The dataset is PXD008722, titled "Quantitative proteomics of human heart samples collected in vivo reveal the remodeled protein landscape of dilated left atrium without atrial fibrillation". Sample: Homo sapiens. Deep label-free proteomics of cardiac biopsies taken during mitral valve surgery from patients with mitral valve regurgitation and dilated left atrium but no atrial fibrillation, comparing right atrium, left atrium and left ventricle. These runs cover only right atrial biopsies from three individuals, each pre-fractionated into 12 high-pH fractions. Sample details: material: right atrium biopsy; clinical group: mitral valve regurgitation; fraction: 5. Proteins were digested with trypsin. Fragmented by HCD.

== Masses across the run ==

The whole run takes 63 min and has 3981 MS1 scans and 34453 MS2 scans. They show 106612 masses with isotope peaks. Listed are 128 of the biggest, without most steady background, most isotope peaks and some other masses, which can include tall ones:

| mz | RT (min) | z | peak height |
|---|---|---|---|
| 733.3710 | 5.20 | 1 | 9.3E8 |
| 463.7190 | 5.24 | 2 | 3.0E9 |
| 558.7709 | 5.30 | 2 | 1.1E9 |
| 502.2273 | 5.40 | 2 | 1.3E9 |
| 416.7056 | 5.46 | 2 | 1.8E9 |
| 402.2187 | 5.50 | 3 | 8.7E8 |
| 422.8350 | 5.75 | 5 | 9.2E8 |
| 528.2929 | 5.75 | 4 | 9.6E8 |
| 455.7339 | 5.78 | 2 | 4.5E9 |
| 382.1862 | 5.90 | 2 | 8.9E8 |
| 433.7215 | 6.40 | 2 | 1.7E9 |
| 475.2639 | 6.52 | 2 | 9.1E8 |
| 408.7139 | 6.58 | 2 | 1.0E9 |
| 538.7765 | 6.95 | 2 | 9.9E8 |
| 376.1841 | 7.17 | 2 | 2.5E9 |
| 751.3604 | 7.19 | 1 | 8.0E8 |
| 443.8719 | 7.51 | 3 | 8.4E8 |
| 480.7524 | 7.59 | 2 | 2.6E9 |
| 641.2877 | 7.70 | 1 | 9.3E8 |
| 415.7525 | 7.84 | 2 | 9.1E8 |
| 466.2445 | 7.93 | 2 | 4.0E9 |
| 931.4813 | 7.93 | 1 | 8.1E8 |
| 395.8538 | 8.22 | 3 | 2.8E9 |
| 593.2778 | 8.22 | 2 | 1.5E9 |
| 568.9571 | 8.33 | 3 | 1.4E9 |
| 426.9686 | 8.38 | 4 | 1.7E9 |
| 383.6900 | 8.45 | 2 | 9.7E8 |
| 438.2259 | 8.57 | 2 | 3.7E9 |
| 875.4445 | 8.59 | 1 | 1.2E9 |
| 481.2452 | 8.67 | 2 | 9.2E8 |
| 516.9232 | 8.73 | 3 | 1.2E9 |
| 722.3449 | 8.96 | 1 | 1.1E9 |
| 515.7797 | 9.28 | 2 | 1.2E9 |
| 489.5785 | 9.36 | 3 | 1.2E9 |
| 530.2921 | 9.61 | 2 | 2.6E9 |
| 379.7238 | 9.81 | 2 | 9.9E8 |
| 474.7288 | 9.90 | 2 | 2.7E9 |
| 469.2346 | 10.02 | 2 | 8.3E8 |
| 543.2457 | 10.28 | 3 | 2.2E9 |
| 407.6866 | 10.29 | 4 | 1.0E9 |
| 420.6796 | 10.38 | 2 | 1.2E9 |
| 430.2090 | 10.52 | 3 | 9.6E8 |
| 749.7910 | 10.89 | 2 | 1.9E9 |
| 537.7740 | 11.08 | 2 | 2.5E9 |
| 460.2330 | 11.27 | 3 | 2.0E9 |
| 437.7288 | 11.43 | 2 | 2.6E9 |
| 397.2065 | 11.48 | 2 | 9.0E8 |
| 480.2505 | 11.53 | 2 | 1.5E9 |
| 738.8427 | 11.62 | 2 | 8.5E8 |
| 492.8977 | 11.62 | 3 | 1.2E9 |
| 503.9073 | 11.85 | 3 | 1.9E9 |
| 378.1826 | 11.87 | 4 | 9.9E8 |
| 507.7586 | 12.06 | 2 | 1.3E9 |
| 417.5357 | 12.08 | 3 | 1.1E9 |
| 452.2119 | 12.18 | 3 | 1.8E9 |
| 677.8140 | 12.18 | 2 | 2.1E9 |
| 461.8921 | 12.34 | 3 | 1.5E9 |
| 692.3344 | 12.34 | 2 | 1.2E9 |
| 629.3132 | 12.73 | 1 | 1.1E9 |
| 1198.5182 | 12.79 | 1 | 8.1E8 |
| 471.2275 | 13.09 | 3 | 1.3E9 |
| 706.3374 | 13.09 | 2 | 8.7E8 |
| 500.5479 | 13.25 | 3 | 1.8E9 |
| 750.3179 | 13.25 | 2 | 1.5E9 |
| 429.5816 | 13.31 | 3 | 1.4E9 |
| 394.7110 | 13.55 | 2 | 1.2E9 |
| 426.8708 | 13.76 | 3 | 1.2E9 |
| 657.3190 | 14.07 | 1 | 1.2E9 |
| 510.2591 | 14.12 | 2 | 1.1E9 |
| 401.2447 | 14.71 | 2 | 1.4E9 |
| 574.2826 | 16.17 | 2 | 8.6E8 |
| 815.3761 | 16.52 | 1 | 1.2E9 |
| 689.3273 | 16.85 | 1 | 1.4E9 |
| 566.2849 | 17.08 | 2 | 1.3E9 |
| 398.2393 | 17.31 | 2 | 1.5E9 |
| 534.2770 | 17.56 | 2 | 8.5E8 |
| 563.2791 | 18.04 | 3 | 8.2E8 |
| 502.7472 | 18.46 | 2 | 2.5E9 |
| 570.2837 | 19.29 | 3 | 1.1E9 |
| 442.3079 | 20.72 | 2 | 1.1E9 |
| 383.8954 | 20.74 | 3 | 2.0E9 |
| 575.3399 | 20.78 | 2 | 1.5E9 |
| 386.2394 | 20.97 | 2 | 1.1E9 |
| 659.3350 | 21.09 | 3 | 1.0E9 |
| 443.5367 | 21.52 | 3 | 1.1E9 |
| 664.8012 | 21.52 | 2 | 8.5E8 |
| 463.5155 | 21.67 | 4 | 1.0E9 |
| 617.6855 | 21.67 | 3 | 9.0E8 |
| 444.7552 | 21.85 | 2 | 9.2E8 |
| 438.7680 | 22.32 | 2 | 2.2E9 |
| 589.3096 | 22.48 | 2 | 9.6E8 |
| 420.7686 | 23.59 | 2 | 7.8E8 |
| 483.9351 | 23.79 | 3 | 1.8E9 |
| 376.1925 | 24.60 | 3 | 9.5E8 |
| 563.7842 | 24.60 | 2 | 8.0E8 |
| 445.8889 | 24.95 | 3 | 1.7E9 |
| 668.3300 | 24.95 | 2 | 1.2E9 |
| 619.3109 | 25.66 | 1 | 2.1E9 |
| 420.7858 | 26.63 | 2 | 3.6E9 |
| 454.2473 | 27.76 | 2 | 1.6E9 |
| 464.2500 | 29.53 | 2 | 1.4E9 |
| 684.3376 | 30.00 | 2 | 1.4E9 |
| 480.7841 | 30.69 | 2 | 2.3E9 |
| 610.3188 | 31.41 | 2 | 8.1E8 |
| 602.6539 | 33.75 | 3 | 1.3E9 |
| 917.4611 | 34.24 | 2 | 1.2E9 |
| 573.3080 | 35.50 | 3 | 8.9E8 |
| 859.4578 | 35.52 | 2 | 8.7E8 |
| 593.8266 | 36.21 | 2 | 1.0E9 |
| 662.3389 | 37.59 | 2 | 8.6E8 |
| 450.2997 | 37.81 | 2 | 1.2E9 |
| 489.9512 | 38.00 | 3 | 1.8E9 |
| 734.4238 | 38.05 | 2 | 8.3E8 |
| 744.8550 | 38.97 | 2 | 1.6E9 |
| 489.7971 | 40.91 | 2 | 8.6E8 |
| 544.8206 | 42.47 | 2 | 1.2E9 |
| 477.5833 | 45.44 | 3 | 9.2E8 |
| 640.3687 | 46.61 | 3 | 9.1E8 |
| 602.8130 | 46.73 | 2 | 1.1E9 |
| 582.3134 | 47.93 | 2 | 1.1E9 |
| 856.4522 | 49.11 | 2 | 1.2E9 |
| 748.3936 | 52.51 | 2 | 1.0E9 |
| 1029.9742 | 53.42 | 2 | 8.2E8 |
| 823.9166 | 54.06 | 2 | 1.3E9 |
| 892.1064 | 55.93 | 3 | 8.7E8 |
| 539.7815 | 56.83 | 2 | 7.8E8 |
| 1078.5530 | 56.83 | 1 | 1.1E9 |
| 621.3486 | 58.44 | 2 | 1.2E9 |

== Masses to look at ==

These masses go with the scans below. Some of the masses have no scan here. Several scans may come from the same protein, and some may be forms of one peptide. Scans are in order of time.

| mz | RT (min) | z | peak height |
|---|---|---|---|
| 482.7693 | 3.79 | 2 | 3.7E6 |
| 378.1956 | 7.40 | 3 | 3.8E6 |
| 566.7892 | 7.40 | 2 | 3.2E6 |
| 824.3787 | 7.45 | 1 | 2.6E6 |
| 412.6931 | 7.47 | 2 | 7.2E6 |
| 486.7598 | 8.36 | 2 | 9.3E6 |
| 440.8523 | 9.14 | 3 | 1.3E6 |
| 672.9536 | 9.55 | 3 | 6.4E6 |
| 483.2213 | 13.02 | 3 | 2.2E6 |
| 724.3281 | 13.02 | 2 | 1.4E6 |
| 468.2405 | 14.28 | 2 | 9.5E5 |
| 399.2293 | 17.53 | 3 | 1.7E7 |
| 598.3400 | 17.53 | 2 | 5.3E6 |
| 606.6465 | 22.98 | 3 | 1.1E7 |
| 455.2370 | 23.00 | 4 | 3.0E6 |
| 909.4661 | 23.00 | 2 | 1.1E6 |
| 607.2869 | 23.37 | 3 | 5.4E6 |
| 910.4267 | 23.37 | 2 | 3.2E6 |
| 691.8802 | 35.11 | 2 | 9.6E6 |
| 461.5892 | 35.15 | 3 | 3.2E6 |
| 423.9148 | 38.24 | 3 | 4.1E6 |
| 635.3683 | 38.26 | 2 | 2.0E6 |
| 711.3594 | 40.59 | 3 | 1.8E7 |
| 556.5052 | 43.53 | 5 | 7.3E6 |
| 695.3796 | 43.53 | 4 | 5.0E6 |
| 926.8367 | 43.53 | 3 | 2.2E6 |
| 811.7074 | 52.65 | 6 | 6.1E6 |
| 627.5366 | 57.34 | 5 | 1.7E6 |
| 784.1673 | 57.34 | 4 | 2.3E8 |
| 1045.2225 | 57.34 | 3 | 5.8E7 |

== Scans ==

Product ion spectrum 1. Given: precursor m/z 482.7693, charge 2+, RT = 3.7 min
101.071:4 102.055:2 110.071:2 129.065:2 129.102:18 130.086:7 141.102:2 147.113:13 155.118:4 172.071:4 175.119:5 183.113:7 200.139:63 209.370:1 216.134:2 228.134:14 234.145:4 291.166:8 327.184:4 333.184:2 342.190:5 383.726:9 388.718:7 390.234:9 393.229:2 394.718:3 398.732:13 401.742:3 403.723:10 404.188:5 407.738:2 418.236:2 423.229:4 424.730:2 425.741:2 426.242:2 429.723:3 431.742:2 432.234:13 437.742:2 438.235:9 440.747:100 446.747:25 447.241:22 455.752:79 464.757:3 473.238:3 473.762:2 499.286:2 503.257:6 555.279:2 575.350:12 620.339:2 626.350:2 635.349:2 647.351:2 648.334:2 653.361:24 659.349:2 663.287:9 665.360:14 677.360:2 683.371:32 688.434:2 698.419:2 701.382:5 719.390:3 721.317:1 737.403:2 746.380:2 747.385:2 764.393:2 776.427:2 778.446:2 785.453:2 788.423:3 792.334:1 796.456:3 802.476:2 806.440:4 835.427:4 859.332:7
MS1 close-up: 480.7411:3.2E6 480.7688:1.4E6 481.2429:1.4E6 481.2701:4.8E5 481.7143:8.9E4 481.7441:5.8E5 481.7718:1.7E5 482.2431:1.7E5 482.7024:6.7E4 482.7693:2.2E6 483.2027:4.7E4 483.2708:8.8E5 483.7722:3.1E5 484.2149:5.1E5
Fragment assignments: 175.12: y1 | 183.11: b2-NH3 | 200.14: b2 | 503.26: y5-H2O | 659.35: y7-H2O | 677.36: y7 | 746.38: y8-H2O | 747.39: y8-H2O iso1 | 764.39: y8 | 835.43: y9
Top candidate: KASVGSASTR picked at isotope +1 30%

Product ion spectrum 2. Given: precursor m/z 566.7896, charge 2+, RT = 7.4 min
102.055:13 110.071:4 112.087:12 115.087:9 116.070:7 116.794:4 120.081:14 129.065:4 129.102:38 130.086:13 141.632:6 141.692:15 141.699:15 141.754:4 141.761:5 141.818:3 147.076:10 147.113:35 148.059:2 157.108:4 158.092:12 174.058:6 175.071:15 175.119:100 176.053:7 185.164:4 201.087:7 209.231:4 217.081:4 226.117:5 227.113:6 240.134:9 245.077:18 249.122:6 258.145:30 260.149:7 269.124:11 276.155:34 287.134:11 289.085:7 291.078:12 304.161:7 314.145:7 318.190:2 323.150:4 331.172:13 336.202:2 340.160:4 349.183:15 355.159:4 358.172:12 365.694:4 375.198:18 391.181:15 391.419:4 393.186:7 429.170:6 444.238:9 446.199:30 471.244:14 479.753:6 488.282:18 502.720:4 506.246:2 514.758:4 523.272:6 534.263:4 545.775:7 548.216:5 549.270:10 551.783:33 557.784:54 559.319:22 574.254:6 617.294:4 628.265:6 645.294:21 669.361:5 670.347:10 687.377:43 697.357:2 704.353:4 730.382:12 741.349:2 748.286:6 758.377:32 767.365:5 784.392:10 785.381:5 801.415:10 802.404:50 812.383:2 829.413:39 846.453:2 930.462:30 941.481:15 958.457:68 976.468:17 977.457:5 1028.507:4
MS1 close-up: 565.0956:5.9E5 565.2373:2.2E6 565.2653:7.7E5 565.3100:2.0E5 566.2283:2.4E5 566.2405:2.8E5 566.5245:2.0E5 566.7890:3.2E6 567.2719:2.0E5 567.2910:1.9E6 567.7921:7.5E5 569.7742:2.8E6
Fragment assignments: 102.06: immonium E | 112.09: immonium R-NH3 | 147.08: a2 | 157.11: y1-H2O | 158.09: y1-NH3 | 175.07: b2 | 175.12: y1 | 201.09: internal AE | 287.13: y2-NH3 | 304.16: y2 | 314.15: b3-NH3 | 323.15: b6 2+ | 331.17: b3 | 358.17: y3-NH3 | 375.20: y3 | 429.17: b4-NH3 | 446.20: b4 | 471.24: y8-NH3 2+ | 479.75: y8 2+ | 488.28: y4 | 514.76: y9-NH3 2+ | 523.27: y9 2+ | 557.78: parent-H2O 2+ | 559.32: y5 | 574.25: b5 | 617.29: a6 | 628.27: b6-NH3 | 645.29: b6 | 669.36: y6-H2O | 670.35: y6-NH3 | 687.38: y6 | 730.38: a7 | 741.35: b7-NH3 | 758.38: b7 | 784.39: y7-H2O | 785.38: y7-NH3 | 801.42: a8 | 802.40: y7 | 812.38: b8-NH3 | 829.41: b8 | 930.46: a9 | 941.48: y8-NH3 | 958.46: b9 | 1028.51: y9-NH3
Top candidate: SSRDQALAER 99%

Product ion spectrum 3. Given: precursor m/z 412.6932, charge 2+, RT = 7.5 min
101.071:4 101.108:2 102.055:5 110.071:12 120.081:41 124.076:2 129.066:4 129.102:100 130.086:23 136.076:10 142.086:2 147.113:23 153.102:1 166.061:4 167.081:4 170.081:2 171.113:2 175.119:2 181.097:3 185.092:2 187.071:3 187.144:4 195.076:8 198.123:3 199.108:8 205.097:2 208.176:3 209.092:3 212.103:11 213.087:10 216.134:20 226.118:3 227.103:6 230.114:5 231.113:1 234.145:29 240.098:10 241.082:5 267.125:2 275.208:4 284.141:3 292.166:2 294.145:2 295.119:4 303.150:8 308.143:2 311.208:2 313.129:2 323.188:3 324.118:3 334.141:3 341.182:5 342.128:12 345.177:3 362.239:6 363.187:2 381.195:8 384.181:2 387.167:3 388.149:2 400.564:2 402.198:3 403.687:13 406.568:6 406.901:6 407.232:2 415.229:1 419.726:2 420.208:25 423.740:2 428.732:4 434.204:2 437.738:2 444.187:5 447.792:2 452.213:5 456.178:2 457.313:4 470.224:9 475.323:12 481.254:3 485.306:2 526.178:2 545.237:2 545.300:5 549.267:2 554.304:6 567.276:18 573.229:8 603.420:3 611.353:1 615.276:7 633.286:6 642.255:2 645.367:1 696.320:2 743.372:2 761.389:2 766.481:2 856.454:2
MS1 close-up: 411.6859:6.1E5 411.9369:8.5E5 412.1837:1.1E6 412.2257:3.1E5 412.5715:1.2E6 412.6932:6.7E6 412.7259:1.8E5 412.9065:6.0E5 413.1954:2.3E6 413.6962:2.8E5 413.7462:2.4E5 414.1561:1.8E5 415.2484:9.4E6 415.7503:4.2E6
Fragment assignments: 101.07: a1 | 101.11: immonium K | 102.06: immonium E | 120.08: immonium F | 129.10: y1-H2O | 130.09: y1-NH3 | 147.11: y1 | 216.13: y2-H2O | 230.11: a2 | 234.15: y2 | 240.10: b2-H2O | 241.08: b2-NH3 | 284.14: y5 2+ | 334.14: internal EFG | 345.18: y3-H2O | 363.19: y3 | 387.17: b3-H2O | 388.15: b3-NH3 | 402.20: y4-H2O | 403.69: parent-H2O 2+ | 420.21: y4 | 444.19: b4-H2O | 549.27: y5-H2O | 567.28: y5 | 573.23: b5-H2O | 696.32: y6
Top candidate: QEFGESK 99%

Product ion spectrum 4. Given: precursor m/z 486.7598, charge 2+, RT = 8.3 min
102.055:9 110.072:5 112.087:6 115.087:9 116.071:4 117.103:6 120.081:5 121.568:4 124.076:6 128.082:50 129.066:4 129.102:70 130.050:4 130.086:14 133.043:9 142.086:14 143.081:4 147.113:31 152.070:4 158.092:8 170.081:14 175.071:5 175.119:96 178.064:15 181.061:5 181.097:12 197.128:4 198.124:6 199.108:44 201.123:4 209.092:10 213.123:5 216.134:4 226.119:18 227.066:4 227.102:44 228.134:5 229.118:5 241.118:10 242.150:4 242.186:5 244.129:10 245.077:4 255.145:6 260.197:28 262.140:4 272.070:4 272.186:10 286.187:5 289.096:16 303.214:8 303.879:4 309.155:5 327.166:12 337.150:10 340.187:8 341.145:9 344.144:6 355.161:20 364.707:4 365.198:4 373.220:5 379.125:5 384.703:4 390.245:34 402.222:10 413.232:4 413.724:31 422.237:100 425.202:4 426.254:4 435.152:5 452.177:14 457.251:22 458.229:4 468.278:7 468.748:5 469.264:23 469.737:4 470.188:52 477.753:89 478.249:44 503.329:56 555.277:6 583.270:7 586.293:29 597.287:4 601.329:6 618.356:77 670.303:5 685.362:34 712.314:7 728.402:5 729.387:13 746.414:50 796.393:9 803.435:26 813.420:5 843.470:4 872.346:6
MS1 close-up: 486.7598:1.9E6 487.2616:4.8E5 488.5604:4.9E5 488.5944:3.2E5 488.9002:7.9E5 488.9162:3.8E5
Fragment assignments: none made
Top candidate: not identified

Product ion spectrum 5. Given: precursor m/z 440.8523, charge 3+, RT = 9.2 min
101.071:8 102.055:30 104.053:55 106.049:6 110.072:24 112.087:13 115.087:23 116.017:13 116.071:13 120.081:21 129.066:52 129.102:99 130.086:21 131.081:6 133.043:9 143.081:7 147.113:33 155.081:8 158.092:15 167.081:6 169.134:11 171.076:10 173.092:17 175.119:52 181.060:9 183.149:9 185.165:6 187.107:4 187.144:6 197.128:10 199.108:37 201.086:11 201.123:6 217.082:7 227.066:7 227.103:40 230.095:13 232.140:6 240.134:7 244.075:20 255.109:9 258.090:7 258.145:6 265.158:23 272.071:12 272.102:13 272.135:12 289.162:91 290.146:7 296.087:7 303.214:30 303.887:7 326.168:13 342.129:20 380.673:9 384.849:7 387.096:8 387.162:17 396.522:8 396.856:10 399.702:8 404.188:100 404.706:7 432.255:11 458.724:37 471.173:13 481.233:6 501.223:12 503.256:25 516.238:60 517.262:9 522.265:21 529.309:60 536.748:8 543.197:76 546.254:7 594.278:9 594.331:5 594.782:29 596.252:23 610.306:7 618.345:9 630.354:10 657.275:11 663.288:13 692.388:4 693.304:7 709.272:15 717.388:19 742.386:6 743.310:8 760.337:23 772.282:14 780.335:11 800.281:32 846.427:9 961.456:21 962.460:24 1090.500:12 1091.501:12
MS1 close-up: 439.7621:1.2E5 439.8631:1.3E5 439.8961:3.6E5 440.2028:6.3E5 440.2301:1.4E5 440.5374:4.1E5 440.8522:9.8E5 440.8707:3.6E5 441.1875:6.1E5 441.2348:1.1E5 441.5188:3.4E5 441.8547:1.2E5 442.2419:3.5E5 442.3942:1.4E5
Fragment assignments: 102.06: a1 | 112.09: immonium R-NH3 | 133.04: immonium C(cam) | 158.09: y1-NH3 | 175.12: y1 | 232.14: y2 | 272.07: b2-H2O | 272.10: b4-H2O 2+ | 272.14: y3-NH3 | 289.16: y3 | 380.67: y7 2+ | 387.10: b3-H2O | 387.16: y4-NH3 | 404.19: y4 | 458.72: y8 2+ | 503.26: y5 | 516.24: y9 2+ | 543.20: b4-H2O | 596.25: y10 2+ | 663.29: y6 | 743.31: y7-NH3 | 760.34: y7 | 800.28: b6-H2O
Top candidate: EC(+57.02)DRPC(+57.02)VN(+0.98)GGR 99%

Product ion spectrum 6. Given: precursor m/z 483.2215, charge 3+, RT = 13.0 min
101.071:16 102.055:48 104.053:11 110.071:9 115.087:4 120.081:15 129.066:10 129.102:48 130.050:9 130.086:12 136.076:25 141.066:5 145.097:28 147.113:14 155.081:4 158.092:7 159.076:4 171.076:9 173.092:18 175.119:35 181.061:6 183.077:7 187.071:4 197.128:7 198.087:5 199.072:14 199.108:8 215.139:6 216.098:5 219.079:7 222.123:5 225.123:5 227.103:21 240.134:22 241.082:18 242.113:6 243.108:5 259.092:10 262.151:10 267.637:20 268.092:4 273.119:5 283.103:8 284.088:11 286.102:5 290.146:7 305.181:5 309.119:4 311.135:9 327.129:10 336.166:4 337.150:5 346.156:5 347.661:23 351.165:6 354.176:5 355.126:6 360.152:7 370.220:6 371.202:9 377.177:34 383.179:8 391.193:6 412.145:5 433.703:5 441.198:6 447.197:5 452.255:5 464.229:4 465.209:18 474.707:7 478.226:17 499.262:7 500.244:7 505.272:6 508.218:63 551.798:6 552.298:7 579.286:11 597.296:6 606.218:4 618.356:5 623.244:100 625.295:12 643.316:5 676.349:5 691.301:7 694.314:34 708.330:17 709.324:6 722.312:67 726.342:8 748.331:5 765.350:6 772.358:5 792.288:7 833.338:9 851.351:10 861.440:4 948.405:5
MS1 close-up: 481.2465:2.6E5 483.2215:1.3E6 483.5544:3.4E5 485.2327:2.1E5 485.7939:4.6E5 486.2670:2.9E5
Fragment assignments: 101.07: immonium Q | 102.06: a1 | 104.05: immonium M | 158.09: y1-NH3 | 175.12: y1 | 199.11: internal PE-CO | 219.08: internal MS | 227.10: internal PE | 240.13: b2-H2O | 242.11: b4-NH3 2+ | 243.11: internal NQ | 273.12: y2-NH3 | 290.15: y2 | 354.18: b3-H2O | 360.15: y3-NH3 | 371.20: internal KNQ | 377.18: y3 | 441.20: internal PEVD | 474.71: y8 2+ | 500.24: b4 | 508.22: y4 | 579.29: b5-H2O | 597.30: b5 | 606.22: y5-NH3 | 623.24: y5 | 708.33: b6-H2O | 722.31: y6 | 726.34: b6 | 833.34: y7-H2O | 851.35: y7 | 948.41: y8
Top candidate: EKNQPEVDMSDR 99%

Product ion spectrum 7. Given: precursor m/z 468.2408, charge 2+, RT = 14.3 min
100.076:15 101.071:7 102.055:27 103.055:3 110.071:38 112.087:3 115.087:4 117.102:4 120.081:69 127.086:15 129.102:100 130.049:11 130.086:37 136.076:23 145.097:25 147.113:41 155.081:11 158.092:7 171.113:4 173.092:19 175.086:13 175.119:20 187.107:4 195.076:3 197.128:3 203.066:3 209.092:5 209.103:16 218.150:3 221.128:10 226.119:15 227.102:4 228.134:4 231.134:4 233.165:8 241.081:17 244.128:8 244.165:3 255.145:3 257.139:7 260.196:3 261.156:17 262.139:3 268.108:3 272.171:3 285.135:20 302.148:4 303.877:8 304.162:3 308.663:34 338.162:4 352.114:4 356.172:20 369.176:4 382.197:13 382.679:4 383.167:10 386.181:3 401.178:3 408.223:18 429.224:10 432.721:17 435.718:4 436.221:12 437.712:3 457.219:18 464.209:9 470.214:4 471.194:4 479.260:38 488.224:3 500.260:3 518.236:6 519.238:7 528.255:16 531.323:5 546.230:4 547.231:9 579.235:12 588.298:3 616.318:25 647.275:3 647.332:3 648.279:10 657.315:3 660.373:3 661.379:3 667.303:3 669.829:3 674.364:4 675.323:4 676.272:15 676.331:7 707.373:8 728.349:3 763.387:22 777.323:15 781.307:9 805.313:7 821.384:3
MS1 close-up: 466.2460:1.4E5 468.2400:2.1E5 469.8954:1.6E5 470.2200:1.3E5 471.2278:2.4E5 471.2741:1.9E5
Fragment assignments: 110.07: immonium H | 120.08: immonium F | 129.10: y1-H2O | 130.09: y1-NH3 | 145.10: a2 | 147.11: y1 | 155.08: b2-H2O | 173.09: b2 | 209.10: internal HA | 244.13: y2-NH3 | 257.14: internal FH-CO | 261.16: y2 | 285.14: internal FH | 302.15: b3-H2O | 308.66: y5 2+ | 338.16: b6 2+ | 356.17: internal FHA | 382.20: y6 2+ | 386.18: b7-H2O 2+ | 408.22: y3 | 429.22: a4 | 432.72: y7 2+ | 457.22: b4 | 470.21: internal HAFN | 479.26: y4 | 500.26: a5 | 528.26: b5 | 616.32: y5 | 647.33: a6 | 657.32: b6-H2O | 675.32: b6 | 763.39: y6
Top candidate: ATFHAFNK 99%

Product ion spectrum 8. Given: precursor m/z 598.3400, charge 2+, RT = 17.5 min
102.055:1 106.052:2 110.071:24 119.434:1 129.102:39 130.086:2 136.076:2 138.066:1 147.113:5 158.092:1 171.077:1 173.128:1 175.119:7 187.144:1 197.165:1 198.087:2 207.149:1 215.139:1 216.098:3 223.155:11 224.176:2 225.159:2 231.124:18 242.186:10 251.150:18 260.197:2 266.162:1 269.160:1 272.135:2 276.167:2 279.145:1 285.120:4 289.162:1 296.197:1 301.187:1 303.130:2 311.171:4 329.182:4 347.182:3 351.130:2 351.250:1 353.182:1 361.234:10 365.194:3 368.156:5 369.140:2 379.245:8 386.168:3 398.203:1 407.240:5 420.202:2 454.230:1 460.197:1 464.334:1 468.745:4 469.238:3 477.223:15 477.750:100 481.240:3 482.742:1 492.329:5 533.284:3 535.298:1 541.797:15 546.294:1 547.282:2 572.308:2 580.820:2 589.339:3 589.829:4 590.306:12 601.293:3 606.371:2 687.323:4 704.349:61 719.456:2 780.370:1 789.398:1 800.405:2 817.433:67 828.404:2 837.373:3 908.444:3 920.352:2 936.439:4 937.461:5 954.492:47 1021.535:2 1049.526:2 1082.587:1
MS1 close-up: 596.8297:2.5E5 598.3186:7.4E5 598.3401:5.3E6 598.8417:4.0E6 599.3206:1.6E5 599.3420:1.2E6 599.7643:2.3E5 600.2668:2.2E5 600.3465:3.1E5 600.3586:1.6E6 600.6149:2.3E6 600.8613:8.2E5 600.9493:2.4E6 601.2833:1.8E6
Fragment assignments: 110.07: immonium H | 158.09: y1-NH3 | 175.12: y1 | 223.16: internal HL-CO | 224.18: b2-H2O | 225.16: b2-NH3 | 242.19: b2 | 251.15: internal HL | 266.16: internal KH | 272.14: y2-NH3 | 289.16: y2 | 351.25: a3 | 361.23: b3-H2O | 365.19: internal HLN | 379.25: b3 | 420.20: y3 | 460.20: y4-NH3 | 464.33: a4 | 469.24: y8-NH3 2+ | 477.22: y4 | 477.75: y8 2+ | 492.33: b4 | 533.28: y9-NH3 2+ | 541.80: y9 2+ | 589.34: parent-H2O 2+ | 589.83: parent-NH3 2+ | 590.31: y5 | 606.37: b5 | 687.32: y6-NH3 | 704.35: y6 | 719.46: b6 | 800.41: y7-NH3 | 817.43: y7 | 937.46: y8-NH3 | 954.49: y8 | 1082.59: y9
Top candidate: LKHLNLGMNR 99%

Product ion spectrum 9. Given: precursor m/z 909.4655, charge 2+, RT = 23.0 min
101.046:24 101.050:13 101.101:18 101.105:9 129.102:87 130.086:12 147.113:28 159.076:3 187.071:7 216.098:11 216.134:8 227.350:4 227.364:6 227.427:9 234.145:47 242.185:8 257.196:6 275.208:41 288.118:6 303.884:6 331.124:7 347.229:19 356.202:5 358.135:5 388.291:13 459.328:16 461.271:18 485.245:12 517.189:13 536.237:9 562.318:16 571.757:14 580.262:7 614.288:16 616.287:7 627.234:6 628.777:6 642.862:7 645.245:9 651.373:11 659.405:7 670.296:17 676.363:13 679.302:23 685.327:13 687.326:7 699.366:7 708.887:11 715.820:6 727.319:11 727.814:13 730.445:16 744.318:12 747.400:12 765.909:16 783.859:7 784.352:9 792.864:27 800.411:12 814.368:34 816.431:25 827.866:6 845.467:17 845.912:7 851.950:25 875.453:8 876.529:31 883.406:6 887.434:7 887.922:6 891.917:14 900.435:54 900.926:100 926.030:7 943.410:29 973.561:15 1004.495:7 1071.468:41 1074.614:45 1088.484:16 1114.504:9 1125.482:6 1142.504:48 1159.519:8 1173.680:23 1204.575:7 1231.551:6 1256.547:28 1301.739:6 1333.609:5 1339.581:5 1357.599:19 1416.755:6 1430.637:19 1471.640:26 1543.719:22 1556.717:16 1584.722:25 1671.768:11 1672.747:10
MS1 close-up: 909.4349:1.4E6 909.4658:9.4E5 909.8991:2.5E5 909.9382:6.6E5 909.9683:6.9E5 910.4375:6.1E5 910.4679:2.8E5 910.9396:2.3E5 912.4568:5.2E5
Fragment assignments: 129.10: y1-H2O | 130.09: y1-NH3 | 147.11: y1 | 159.08: a2 | 187.07: b2 | 257.20: y2-H2O | 275.21: y2 | 288.12: b3 | 331.12: internal TND | 358.14: internal NDQ | 388.29: y3 | 459.33: y4 | 517.19: b5 | 536.24: b10-NH3 2+ | 580.26: b11 2+ | 627.23: b6-H2O | 642.86: y12-NH3 2+ | 645.25: b6 | 651.37: y12 2+ | 659.41: y6 | 708.89: y13 2+ | 715.82: b14 2+ | 730.45: y7 | 744.32: b7 | 765.91: y14 2+ | 816.43: y15 2+ | 845.47: y8 | 851.95: y16 2+ | 973.56: y9 | 1074.61: y10 | 1088.48: b10 | 1159.52: b11 | 1173.68: y11 | 1301.74: y12 | 1416.76: y13 | 1430.64: b14 | 1543.72: b15
Top candidate: DATNDQVTKDAAEAIKK 99%
Apparently also in the isolation window: RQAEEAEEQANTNLSK [z=2] - 234.15: y2 | 347.23: y3 | 356.20: b3 | 461.27: y4 | 485.25: b4 | 562.32: y5 | 614.29: b5 | 676.36: y6 | 685.33: b6 | 747.40: y7 | 814.37: b7 | 875.45: y8 | 943.41: b8 | 1004.50: y9 | 1071.47: b9 | 1142.50: b10 | 1204.58: y11 | 1256.55: b11 | 1357.60: b12 | 1471.64: b13 | 1584.72: b14

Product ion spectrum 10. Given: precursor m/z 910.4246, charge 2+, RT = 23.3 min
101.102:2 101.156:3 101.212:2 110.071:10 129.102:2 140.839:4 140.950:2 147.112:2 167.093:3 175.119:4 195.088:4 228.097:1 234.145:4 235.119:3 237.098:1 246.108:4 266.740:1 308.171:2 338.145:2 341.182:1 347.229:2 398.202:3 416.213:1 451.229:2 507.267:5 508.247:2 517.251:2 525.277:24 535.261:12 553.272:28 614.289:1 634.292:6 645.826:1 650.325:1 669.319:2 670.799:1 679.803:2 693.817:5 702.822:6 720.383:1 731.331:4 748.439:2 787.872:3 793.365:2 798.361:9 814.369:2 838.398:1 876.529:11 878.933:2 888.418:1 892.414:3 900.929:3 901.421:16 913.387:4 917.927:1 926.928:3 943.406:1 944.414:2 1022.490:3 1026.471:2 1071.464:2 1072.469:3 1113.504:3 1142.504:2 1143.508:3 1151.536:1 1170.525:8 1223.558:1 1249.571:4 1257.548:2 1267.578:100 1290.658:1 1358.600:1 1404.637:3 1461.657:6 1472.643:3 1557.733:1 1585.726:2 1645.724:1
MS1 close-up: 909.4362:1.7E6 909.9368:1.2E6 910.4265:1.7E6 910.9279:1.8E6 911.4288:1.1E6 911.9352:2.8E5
Fragment assignments: 110.07: immonium H | 167.09: internal GH-CO | 175.12: y1 | 195.09: internal GH | 228.10: b3-H2O | 235.12: internal HP | 246.11: b3 | 308.17: internal LGH | 341.18: b4-H2O | 398.20: b5-H2O | 416.21: b5 | 525.28: a6 | 535.26: b6-H2O | 553.27: b6 | 634.29: y11 2+ | 650.33: b7 | 669.32: y5 | 693.82: y12-H2O 2+ | 702.82: y12 2+ | 731.33: y13 2+ | 787.87: y14 2+ | 798.36: y6 | 814.37: b16-H2O 2+ | 838.40: y15 2+ | 901.42: parent-H2O 2+ | 913.39: y7 | 1022.49: b11 | 1026.47: y8 | 1113.50: y9 | 1151.54: b12 | 1170.53: y10 | 1249.57: y11-H2O | 1267.58: y11 | 1404.64: y12 | 1461.66: y13 | 1645.72: b16
Top candidate: SGTLGHPGSLDETTYER 99%
Apparently also in the isolation window: RQAEEAEEQANTNLSK [z=2] - 147.11: y1 | 234.15: y2 | 347.23: y3 | 614.29: b5 | 943.41: b8 | 1071.46: b9 | 1142.50: b10

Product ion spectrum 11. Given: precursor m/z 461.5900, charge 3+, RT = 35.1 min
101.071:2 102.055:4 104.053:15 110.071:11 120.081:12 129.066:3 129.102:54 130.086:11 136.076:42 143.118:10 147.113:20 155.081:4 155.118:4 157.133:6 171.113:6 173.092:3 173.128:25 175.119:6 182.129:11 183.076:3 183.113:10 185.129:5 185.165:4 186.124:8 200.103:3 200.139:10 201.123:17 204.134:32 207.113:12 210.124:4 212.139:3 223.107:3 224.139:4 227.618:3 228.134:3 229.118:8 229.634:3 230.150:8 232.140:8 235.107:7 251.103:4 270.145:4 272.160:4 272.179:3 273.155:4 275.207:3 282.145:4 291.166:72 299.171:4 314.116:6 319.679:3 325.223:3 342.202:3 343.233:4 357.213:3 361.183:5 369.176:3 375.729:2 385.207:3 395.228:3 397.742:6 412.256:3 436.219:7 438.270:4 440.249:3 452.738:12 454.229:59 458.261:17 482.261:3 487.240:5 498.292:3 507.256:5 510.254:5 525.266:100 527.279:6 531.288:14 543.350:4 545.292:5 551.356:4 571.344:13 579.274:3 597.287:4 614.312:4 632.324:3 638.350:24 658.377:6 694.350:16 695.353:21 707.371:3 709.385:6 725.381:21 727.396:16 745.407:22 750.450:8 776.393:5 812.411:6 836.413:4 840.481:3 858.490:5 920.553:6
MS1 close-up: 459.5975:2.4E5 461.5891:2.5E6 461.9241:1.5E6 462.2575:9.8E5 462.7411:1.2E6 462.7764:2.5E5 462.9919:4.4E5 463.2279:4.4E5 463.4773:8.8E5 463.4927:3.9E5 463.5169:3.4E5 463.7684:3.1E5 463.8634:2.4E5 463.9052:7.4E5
Fragment assignments: 129.10: y1-H2O | 130.09: y1-NH3 | 136.08: immonium Y | 147.11: y1 | 157.13: internal LA-CO | 173.13: internal LS-CO | 183.11: internal LS-H2O | 185.13: internal LA | 186.12: y2-H2O | 201.12: internal LS | 204.13: y2 | 207.11: internal AY-CO | 212.14: b2-H2O | 223.11: internal YS-CO | 227.62: y4 2+ | 229.12: internal LD | 229.63: b4 2+ | 230.15: b2 | 235.11: internal AY | 251.10: internal YS | 272.16: internal SLA | 273.16: y3-H2O | 291.17: y3 | 319.68: y6 2+ | 325.22: b3-H2O | 342.20: internal LDL | 343.23: b3 | 357.21: internal KLD | 385.21: y11 3+ | 436.22: y4-H2O | 440.25: b4-H2O | 454.23: y4 | 458.26: b4 | 507.26: y5-H2O | 525.27: y5 | 543.35: a5 | 571.34: b5 | 638.35: y6 | 658.38: b6 | 707.37: y7-H2O | 725.38: y7 | 727.40: b7-H2O | 745.41: b7 | 812.41: y8 | 840.48: b8-H2O | 858.49: b8
Top candidate: TKLDLSSLAYSGK 99%

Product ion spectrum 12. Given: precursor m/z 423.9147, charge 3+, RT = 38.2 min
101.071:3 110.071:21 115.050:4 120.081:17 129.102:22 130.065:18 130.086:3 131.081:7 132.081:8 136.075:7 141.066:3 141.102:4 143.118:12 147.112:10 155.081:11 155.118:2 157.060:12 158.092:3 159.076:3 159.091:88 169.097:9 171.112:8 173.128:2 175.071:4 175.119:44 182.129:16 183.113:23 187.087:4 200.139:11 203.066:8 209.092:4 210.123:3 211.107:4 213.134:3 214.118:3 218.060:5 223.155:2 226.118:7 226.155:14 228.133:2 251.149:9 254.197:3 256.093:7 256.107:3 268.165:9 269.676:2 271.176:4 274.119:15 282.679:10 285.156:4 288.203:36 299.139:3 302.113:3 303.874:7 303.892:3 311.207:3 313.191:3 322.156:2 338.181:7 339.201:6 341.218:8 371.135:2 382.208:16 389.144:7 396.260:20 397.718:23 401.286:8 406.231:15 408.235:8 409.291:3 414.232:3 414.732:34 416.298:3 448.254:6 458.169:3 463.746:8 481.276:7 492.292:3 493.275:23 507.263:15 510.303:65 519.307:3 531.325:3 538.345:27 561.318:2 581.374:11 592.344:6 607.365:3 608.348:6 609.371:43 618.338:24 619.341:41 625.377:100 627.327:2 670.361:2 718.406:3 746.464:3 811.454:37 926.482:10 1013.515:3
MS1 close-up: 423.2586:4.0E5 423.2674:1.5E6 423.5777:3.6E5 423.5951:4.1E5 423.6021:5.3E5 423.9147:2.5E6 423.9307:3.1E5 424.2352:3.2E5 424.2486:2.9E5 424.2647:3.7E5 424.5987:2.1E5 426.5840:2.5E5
Fragment assignments: 110.07: immonium H | 120.08: immonium F | 158.09: y1-NH3 | 175.12: y1 | 269.68: y4 2+ | 271.18: y2-NH3 | 288.20: y2 | 313.19: y5 2+ | 338.18: internal SHL | 401.29: y3 | 538.35: y4 | 607.37: y5-H2O | 608.35: y5-NH3 | 625.38: y5
Top candidate: AFRRNSHLLR 95%

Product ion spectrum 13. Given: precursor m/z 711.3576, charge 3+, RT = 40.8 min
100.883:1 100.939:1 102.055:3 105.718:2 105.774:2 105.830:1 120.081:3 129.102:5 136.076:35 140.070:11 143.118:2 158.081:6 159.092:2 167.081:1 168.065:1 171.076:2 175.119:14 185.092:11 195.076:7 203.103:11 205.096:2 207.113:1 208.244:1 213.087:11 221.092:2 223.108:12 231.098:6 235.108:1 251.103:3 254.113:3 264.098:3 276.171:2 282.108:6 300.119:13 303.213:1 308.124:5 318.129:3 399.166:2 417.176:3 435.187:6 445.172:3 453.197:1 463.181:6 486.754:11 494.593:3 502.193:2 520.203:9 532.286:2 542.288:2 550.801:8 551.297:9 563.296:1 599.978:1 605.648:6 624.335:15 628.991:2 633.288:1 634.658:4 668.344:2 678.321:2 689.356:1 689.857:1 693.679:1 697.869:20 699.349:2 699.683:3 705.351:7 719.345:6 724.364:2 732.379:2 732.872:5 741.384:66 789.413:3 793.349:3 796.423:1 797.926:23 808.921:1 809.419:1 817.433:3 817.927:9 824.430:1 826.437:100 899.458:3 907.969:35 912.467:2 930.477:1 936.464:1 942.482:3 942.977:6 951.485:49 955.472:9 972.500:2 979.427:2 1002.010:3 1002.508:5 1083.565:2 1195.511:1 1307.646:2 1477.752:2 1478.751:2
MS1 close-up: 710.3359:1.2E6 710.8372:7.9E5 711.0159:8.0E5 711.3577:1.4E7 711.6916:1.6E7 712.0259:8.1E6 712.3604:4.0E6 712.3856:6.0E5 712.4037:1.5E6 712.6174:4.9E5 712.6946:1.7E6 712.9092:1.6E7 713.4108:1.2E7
Fragment assignments: 102.06: a1 | 120.08: immonium F | 136.08: immonium Y | 175.12: y1 | 203.10: a2 | 207.11: internal SF-CO | 213.09: b2-H2O | 221.09: internal YG | 223.11: internal SY-CO | 231.10: b2 | 235.11: internal SF | 251.10: internal SY | 276.17: internal FK | 300.12: b3-H2O | 308.12: internal SYG | 318.13: b3 | 463.18: b4-H2O | 486.75: y8 2+ | 520.20: b5-H2O | 542.29: y9-NH3 2+ | 550.80: y9 2+ | 551.30: y9 2+ iso1 | 605.65: y15 3+ | 624.34: y10 2+ | 633.29: b6-H2O | 634.66: y16 3+ | 668.34: y17 3+ | 689.36: y11-NH3 2+ | 689.86: y11-NH3 2+ iso1 | 697.87: y11 2+ | 705.35: parent-H2O 3+ | 719.35: y6 | 732.38: y12-H2O 2+ | 732.87: y12-NH3 2+ | 741.38: y12 2+ | 789.41: y13-NH3 2+ | 797.93: y13 2+ | 817.43: y14-H2O 2+ | 817.93: y14-NH3 2+ | 826.44: y14 2+ | 899.46: y15-NH3 2+ | 907.97: y15 2+ | 942.48: y16-H2O 2+ | 942.98: y16-NH3 2+ | 951.49: y16 2+ | 955.47: y8-NH3 | 972.50: y8 | 1002.01: y17 2+ | 1002.51: y17 2+ iso1 | 1083.57: y9-NH3
Top candidate: ETSYGLSFFKPRPGNFER 99%

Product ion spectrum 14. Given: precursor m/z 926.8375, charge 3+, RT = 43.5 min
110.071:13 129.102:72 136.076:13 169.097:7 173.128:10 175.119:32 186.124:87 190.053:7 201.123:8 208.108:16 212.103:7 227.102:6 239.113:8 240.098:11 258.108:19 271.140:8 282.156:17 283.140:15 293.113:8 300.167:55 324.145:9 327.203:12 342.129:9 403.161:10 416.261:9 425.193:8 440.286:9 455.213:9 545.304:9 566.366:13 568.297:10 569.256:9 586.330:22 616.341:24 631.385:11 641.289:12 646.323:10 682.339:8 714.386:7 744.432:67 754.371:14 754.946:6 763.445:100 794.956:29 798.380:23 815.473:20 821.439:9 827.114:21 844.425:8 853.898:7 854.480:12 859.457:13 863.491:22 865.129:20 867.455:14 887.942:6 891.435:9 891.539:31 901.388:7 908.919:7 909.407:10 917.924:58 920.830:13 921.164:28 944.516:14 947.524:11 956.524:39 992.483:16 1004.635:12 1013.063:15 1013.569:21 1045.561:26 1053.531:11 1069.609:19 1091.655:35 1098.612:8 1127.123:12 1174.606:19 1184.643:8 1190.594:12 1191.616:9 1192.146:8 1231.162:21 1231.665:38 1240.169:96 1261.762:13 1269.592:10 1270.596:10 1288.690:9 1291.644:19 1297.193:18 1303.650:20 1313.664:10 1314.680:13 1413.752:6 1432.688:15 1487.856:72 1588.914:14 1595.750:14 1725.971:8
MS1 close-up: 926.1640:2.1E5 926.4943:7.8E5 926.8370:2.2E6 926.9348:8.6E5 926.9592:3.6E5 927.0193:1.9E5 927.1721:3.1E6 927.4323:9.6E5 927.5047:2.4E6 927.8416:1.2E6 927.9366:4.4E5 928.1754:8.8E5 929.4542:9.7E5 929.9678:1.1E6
Fragment assignments: 110.07: immonium H | 136.08: immonium Y | 169.10: b2-NH3 | 173.13: internal IS-CO | 175.12: y1 | 186.12: b2 | 201.12: internal IS | 212.10: internal NP | 227.10: internal PE | 239.11: internal HT | 282.16: b3-H2O | 283.14: b3-NH3 | 300.17: b3 | 324.15: internal WH | 342.13: internal PED | 425.19: internal WHT | 455.21: internal PEDL | 568.30: internal PEDLI | 631.39: y11 2+ | 641.29: b6 | 646.32: b11 2+ | 744.43: y13 2+ | 754.37: b7 | 763.45: y6 | 794.96: y14 2+ | 827.11: y21 3+ | 844.43: b15 2+ | 854.48: y15-H2O 2+ | 863.49: y15 2+ | 865.13: y22 3+ | 867.46: b8 | 887.94: b16 2+ | 891.54: y7 | 920.83: parent-H2O 3+ | 921.16: parent-NH3 3+ | 947.52: y16-H2O 2+ | 956.52: y16 2+ | 1013.06: y17 2+ | 1013.57: y17 2+ iso1 | 1053.53: b9 | 1069.61: y18 2+ | 1091.66: y9 | 1127.12: y19 2+ | 1190.59: b10 | 1231.16: y21-H2O 2+ | 1231.67: y21-NH3 2+ | 1240.17: y21 2+ | 1261.76: y11 | 1288.69: y22-NH3 2+ | 1291.64: b11 | 1297.19: y22 2+ | 1487.86: y13 | 1588.91: y14 | 1725.97: y15
Top candidate: GKNPEDLIWHTPEGISIKPLYSKR 99%
Apparently also in the isolation window: EQYEEETEAKAELQR [z=2] - 258.11: b2 | 416.26: y3 | 545.30: y4 | 616.34: y5 | 815.47: y7 | 944.52: y8 | 1045.56: y9 | 1174.61: y10 | 1303.65: y11 | 1432.69: y12 | 1595.75: y13

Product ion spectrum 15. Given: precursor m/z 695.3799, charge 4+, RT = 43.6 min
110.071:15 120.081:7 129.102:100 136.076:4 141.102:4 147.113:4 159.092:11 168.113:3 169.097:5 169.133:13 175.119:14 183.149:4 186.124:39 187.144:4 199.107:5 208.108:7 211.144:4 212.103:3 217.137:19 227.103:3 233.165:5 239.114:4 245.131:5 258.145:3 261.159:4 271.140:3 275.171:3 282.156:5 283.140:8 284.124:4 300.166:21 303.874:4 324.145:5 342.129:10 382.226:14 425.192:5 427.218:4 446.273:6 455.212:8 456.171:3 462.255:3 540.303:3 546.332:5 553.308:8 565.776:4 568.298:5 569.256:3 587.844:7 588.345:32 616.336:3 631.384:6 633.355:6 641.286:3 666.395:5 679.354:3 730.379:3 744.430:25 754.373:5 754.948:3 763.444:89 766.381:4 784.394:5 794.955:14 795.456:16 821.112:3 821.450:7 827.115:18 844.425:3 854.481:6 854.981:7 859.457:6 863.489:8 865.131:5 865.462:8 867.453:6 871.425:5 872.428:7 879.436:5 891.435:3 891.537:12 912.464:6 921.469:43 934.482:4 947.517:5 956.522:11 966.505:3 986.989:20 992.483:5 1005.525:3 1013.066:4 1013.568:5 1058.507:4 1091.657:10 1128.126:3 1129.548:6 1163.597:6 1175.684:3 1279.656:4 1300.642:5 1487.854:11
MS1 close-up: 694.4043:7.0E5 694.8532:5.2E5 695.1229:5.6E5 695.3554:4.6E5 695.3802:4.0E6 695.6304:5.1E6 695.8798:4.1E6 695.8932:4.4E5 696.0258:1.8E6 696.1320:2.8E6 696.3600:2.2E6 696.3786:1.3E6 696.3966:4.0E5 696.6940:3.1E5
Same neutral mass as scan 14, in a different charge state and at about the same time. The peaks in common include scan 14's y13, y13 2+, y14 2+, y15 2+, y16 2+, y17 2+, y21 3+ and y22 3+.
Fragment assignments: 110.07: immonium H | 136.08: immonium Y | 159.09: immonium W | 168.11: b2-H2O | 169.10: b2-NH3 | 175.12: y1 | 183.15: internal PL-CO | 186.12: b2 | 199.11: internal TP | 211.14: internal PL | 212.10: internal NP | 227.10: internal PE | 239.11: internal HT | 258.15: internal GIS | 282.16: b3-H2O | 283.14: b3-NH3 | 284.12: internal PEG | 300.17: b3 | 324.15: internal WH | 342.13: internal PED | 382.23: y6 2+ | 425.19: internal WHT | 446.27: y7 2+ | 455.21: internal PEDL | 456.17: internal NPED | 546.33: y9 2+ | 553.31: y4 | 568.30: internal PEDLI | 631.38: y11 2+ | 641.29: b6 | 666.40: y5 | 744.43: y13 2+ | 754.37: b7 | 763.44: y6 | 794.96: y14 2+ | 795.46: y14 2+ iso1 | 827.12: y21 3+ | 844.43: b15 2+ | 854.48: y15-H2O 2+ | 854.98: y15-H2O 2+ iso1 | 863.49: y15 2+ | 865.13: y22 3+ | 865.46: y22 3+ iso1 | 867.45: b8 | 891.54: y7 | 947.52: y16-H2O 2+ | 956.52: y16 2+ | 1013.07: y17 2+ | 1013.57: y17 2+ iso1 | 1091.66: y9 | 1487.85: y13
Top candidate: GKNPEDLIWHTPEGISIKPLYSKR 99%

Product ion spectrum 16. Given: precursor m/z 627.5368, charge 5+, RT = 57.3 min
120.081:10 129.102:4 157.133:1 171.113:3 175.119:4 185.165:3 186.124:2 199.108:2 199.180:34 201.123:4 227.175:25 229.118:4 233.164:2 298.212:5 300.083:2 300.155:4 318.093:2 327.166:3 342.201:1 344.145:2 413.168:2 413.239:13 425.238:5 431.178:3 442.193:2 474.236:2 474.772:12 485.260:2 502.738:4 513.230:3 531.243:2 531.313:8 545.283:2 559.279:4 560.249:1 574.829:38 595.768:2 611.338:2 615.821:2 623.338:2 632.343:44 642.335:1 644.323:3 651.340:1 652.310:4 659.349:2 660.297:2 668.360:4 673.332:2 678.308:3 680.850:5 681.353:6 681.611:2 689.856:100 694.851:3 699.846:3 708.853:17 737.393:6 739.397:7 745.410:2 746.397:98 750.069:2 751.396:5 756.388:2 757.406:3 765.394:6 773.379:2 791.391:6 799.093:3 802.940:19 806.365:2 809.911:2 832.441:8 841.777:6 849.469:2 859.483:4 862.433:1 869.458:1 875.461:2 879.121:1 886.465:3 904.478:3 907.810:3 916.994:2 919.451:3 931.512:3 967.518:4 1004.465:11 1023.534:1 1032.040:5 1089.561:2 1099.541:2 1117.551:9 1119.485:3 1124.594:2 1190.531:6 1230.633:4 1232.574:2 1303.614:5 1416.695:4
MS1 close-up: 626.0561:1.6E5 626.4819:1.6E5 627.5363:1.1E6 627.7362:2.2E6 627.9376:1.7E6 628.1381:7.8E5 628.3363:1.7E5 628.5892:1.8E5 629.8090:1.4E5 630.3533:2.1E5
Fragment assignments: 120.08: immonium F | 171.11: internal PT-CO | 175.12: y1 | 186.12: internal GK | 199.11: internal PT | 199.18: a2 | 201.12: internal SL | 227.18: b2 | 229.12: internal DL | 298.21: b3 | 300.08: internal DDS-H2O | 300.16: internal LAD | 318.09: internal DDS | 327.17: internal PTGA | 342.20: internal DLL | 344.15: internal LDD | 413.24: b4 | 425.24: y7 2+ | 431.18: internal LDDS | 474.24: internal PTGAF | 474.77: y8 2+ | 485.26: y4-NH3 | 531.31: y9 2+ | 574.83: y10 2+ | 611.34: b6 | 623.34: y11-H2O 2+ | 632.34: y11 2+ | 642.34: b13-H2O 2+ | 651.34: b13 2+ | 668.36: b7 | 680.85: y12-H2O 2+ | 681.35: y12-H2O 2+ iso1 | 689.86: y12 2+ | 699.85: b14-H2O 2+ | 708.85: b14 2+ | 737.39: y13-H2O 2+ | 739.40: b8 | 745.41: y6-NH3 | 746.40: y13 2+ | 750.07: y20 3+ | 756.39: b15-H2O 2+ | 765.39: b15 2+ | 799.09: y21 3+ | 802.94: y14 2+ | 832.44: y7-NH3 | 841.78: y23 3+ | 849.47: y7 | 859.48: y15 2+ | 875.46: y24 3+ | 886.47: b9 | 907.81: y25 3+ | 916.99: y16 2+ | 931.51: y8-NH3 | 967.52: y17 2+ | 1023.53: y18-NH3 2+ | 1032.04: y18 2+ | 1124.59: y20 2+ | 1416.70: b14
Top candidate: LLADPTGAFGKETDLLLDDSLVSIFGNRR 99%

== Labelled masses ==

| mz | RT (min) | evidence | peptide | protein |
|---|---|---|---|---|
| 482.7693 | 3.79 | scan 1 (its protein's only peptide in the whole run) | KASVGSASTR picked at isotope +1 (only a guess) | GABRA4, if the peptide is right (rests on one peptide) |
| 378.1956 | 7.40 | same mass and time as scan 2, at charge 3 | SSRDQALAER | MMUT |
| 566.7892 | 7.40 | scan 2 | SSRDQALAER | MMUT |
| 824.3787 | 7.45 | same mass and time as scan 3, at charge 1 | QEFGESK | MMUT |
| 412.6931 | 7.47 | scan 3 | QEFGESK | MMUT |
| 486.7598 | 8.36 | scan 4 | no label | - |
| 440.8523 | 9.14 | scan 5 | EC(+57.02)DRPC(+57.02)VN(+0.98)GGR | ATRN |
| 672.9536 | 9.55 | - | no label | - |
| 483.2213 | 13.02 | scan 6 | EKNQPEVDMSDR | RSU1 |
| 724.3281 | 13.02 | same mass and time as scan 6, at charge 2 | EKNQPEVDMSDR | RSU1 |
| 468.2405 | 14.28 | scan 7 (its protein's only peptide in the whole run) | ATFHAFNK | RPS6KA5 (rests on one peptide) |
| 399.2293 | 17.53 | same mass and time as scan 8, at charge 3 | LKHLNLGMNR | RSU1 |
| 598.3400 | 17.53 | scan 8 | LKHLNLGMNR | RSU1 |
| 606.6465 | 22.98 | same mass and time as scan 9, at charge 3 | DATNDQVTKDAAEAIKK | IDH1 |
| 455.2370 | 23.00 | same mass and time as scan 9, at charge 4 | DATNDQVTKDAAEAIKK | IDH1 |
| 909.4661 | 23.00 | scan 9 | DATNDQVTKDAAEAIKK | IDH1 |
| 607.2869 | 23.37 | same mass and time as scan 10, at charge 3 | SGTLGHPGSLDETTYER | FXN |
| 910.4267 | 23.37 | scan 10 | SGTLGHPGSLDETTYER | FXN |
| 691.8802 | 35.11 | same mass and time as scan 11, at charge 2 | TKLDLSSLAYSGK | FXN |
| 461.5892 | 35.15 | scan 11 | TKLDLSSLAYSGK | FXN |
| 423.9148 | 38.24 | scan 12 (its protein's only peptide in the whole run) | AFRRNSHLLR | ZKSCAN4 (rests on one peptide) |
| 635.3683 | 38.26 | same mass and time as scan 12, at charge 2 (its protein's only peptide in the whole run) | AFRRNSHLLR | ZKSCAN4 (rests on one peptide) |
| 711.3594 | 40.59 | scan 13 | ETSYGLSFFKPRPGNFER | SAMM50 |
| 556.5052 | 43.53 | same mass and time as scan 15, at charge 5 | GKNPEDLIWHTPEGISIKPLYSKR | MMUT |
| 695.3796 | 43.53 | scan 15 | GKNPEDLIWHTPEGISIKPLYSKR | MMUT |
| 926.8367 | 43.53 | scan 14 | GKNPEDLIWHTPEGISIKPLYSKR | MMUT |
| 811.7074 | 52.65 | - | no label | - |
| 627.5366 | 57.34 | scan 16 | LLADPTGAFGKETDLLLDDSLVSIFGNRR | PRDX5 |
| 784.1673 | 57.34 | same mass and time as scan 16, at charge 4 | LLADPTGAFGKETDLLLDDSLVSIFGNRR | PRDX5 |
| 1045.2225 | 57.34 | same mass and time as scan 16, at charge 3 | LLADPTGAFGKETDLLLDDSLVSIFGNRR | PRDX5 |

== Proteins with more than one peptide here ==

- Scans 2, 3, 14 and 15: 3 peptides of Methylmalonyl-CoA mutase, mitochondrial (MMUT, P22033). These scans cover residues 53-76, 523-532 and 589-595 of its 750 residues.
- Scans 6 and 8: 2 peptides of Ras suppressor protein 1 (RSU1, Q15404). These scans cover residues 14-25 and 88-97 of its 277 residues.
- Scans 10 and 11: 2 peptides of Frataxin, mitochondrial (FXN, Q16595). These scans cover residues 81-97 and 196-208 of its 210 residues.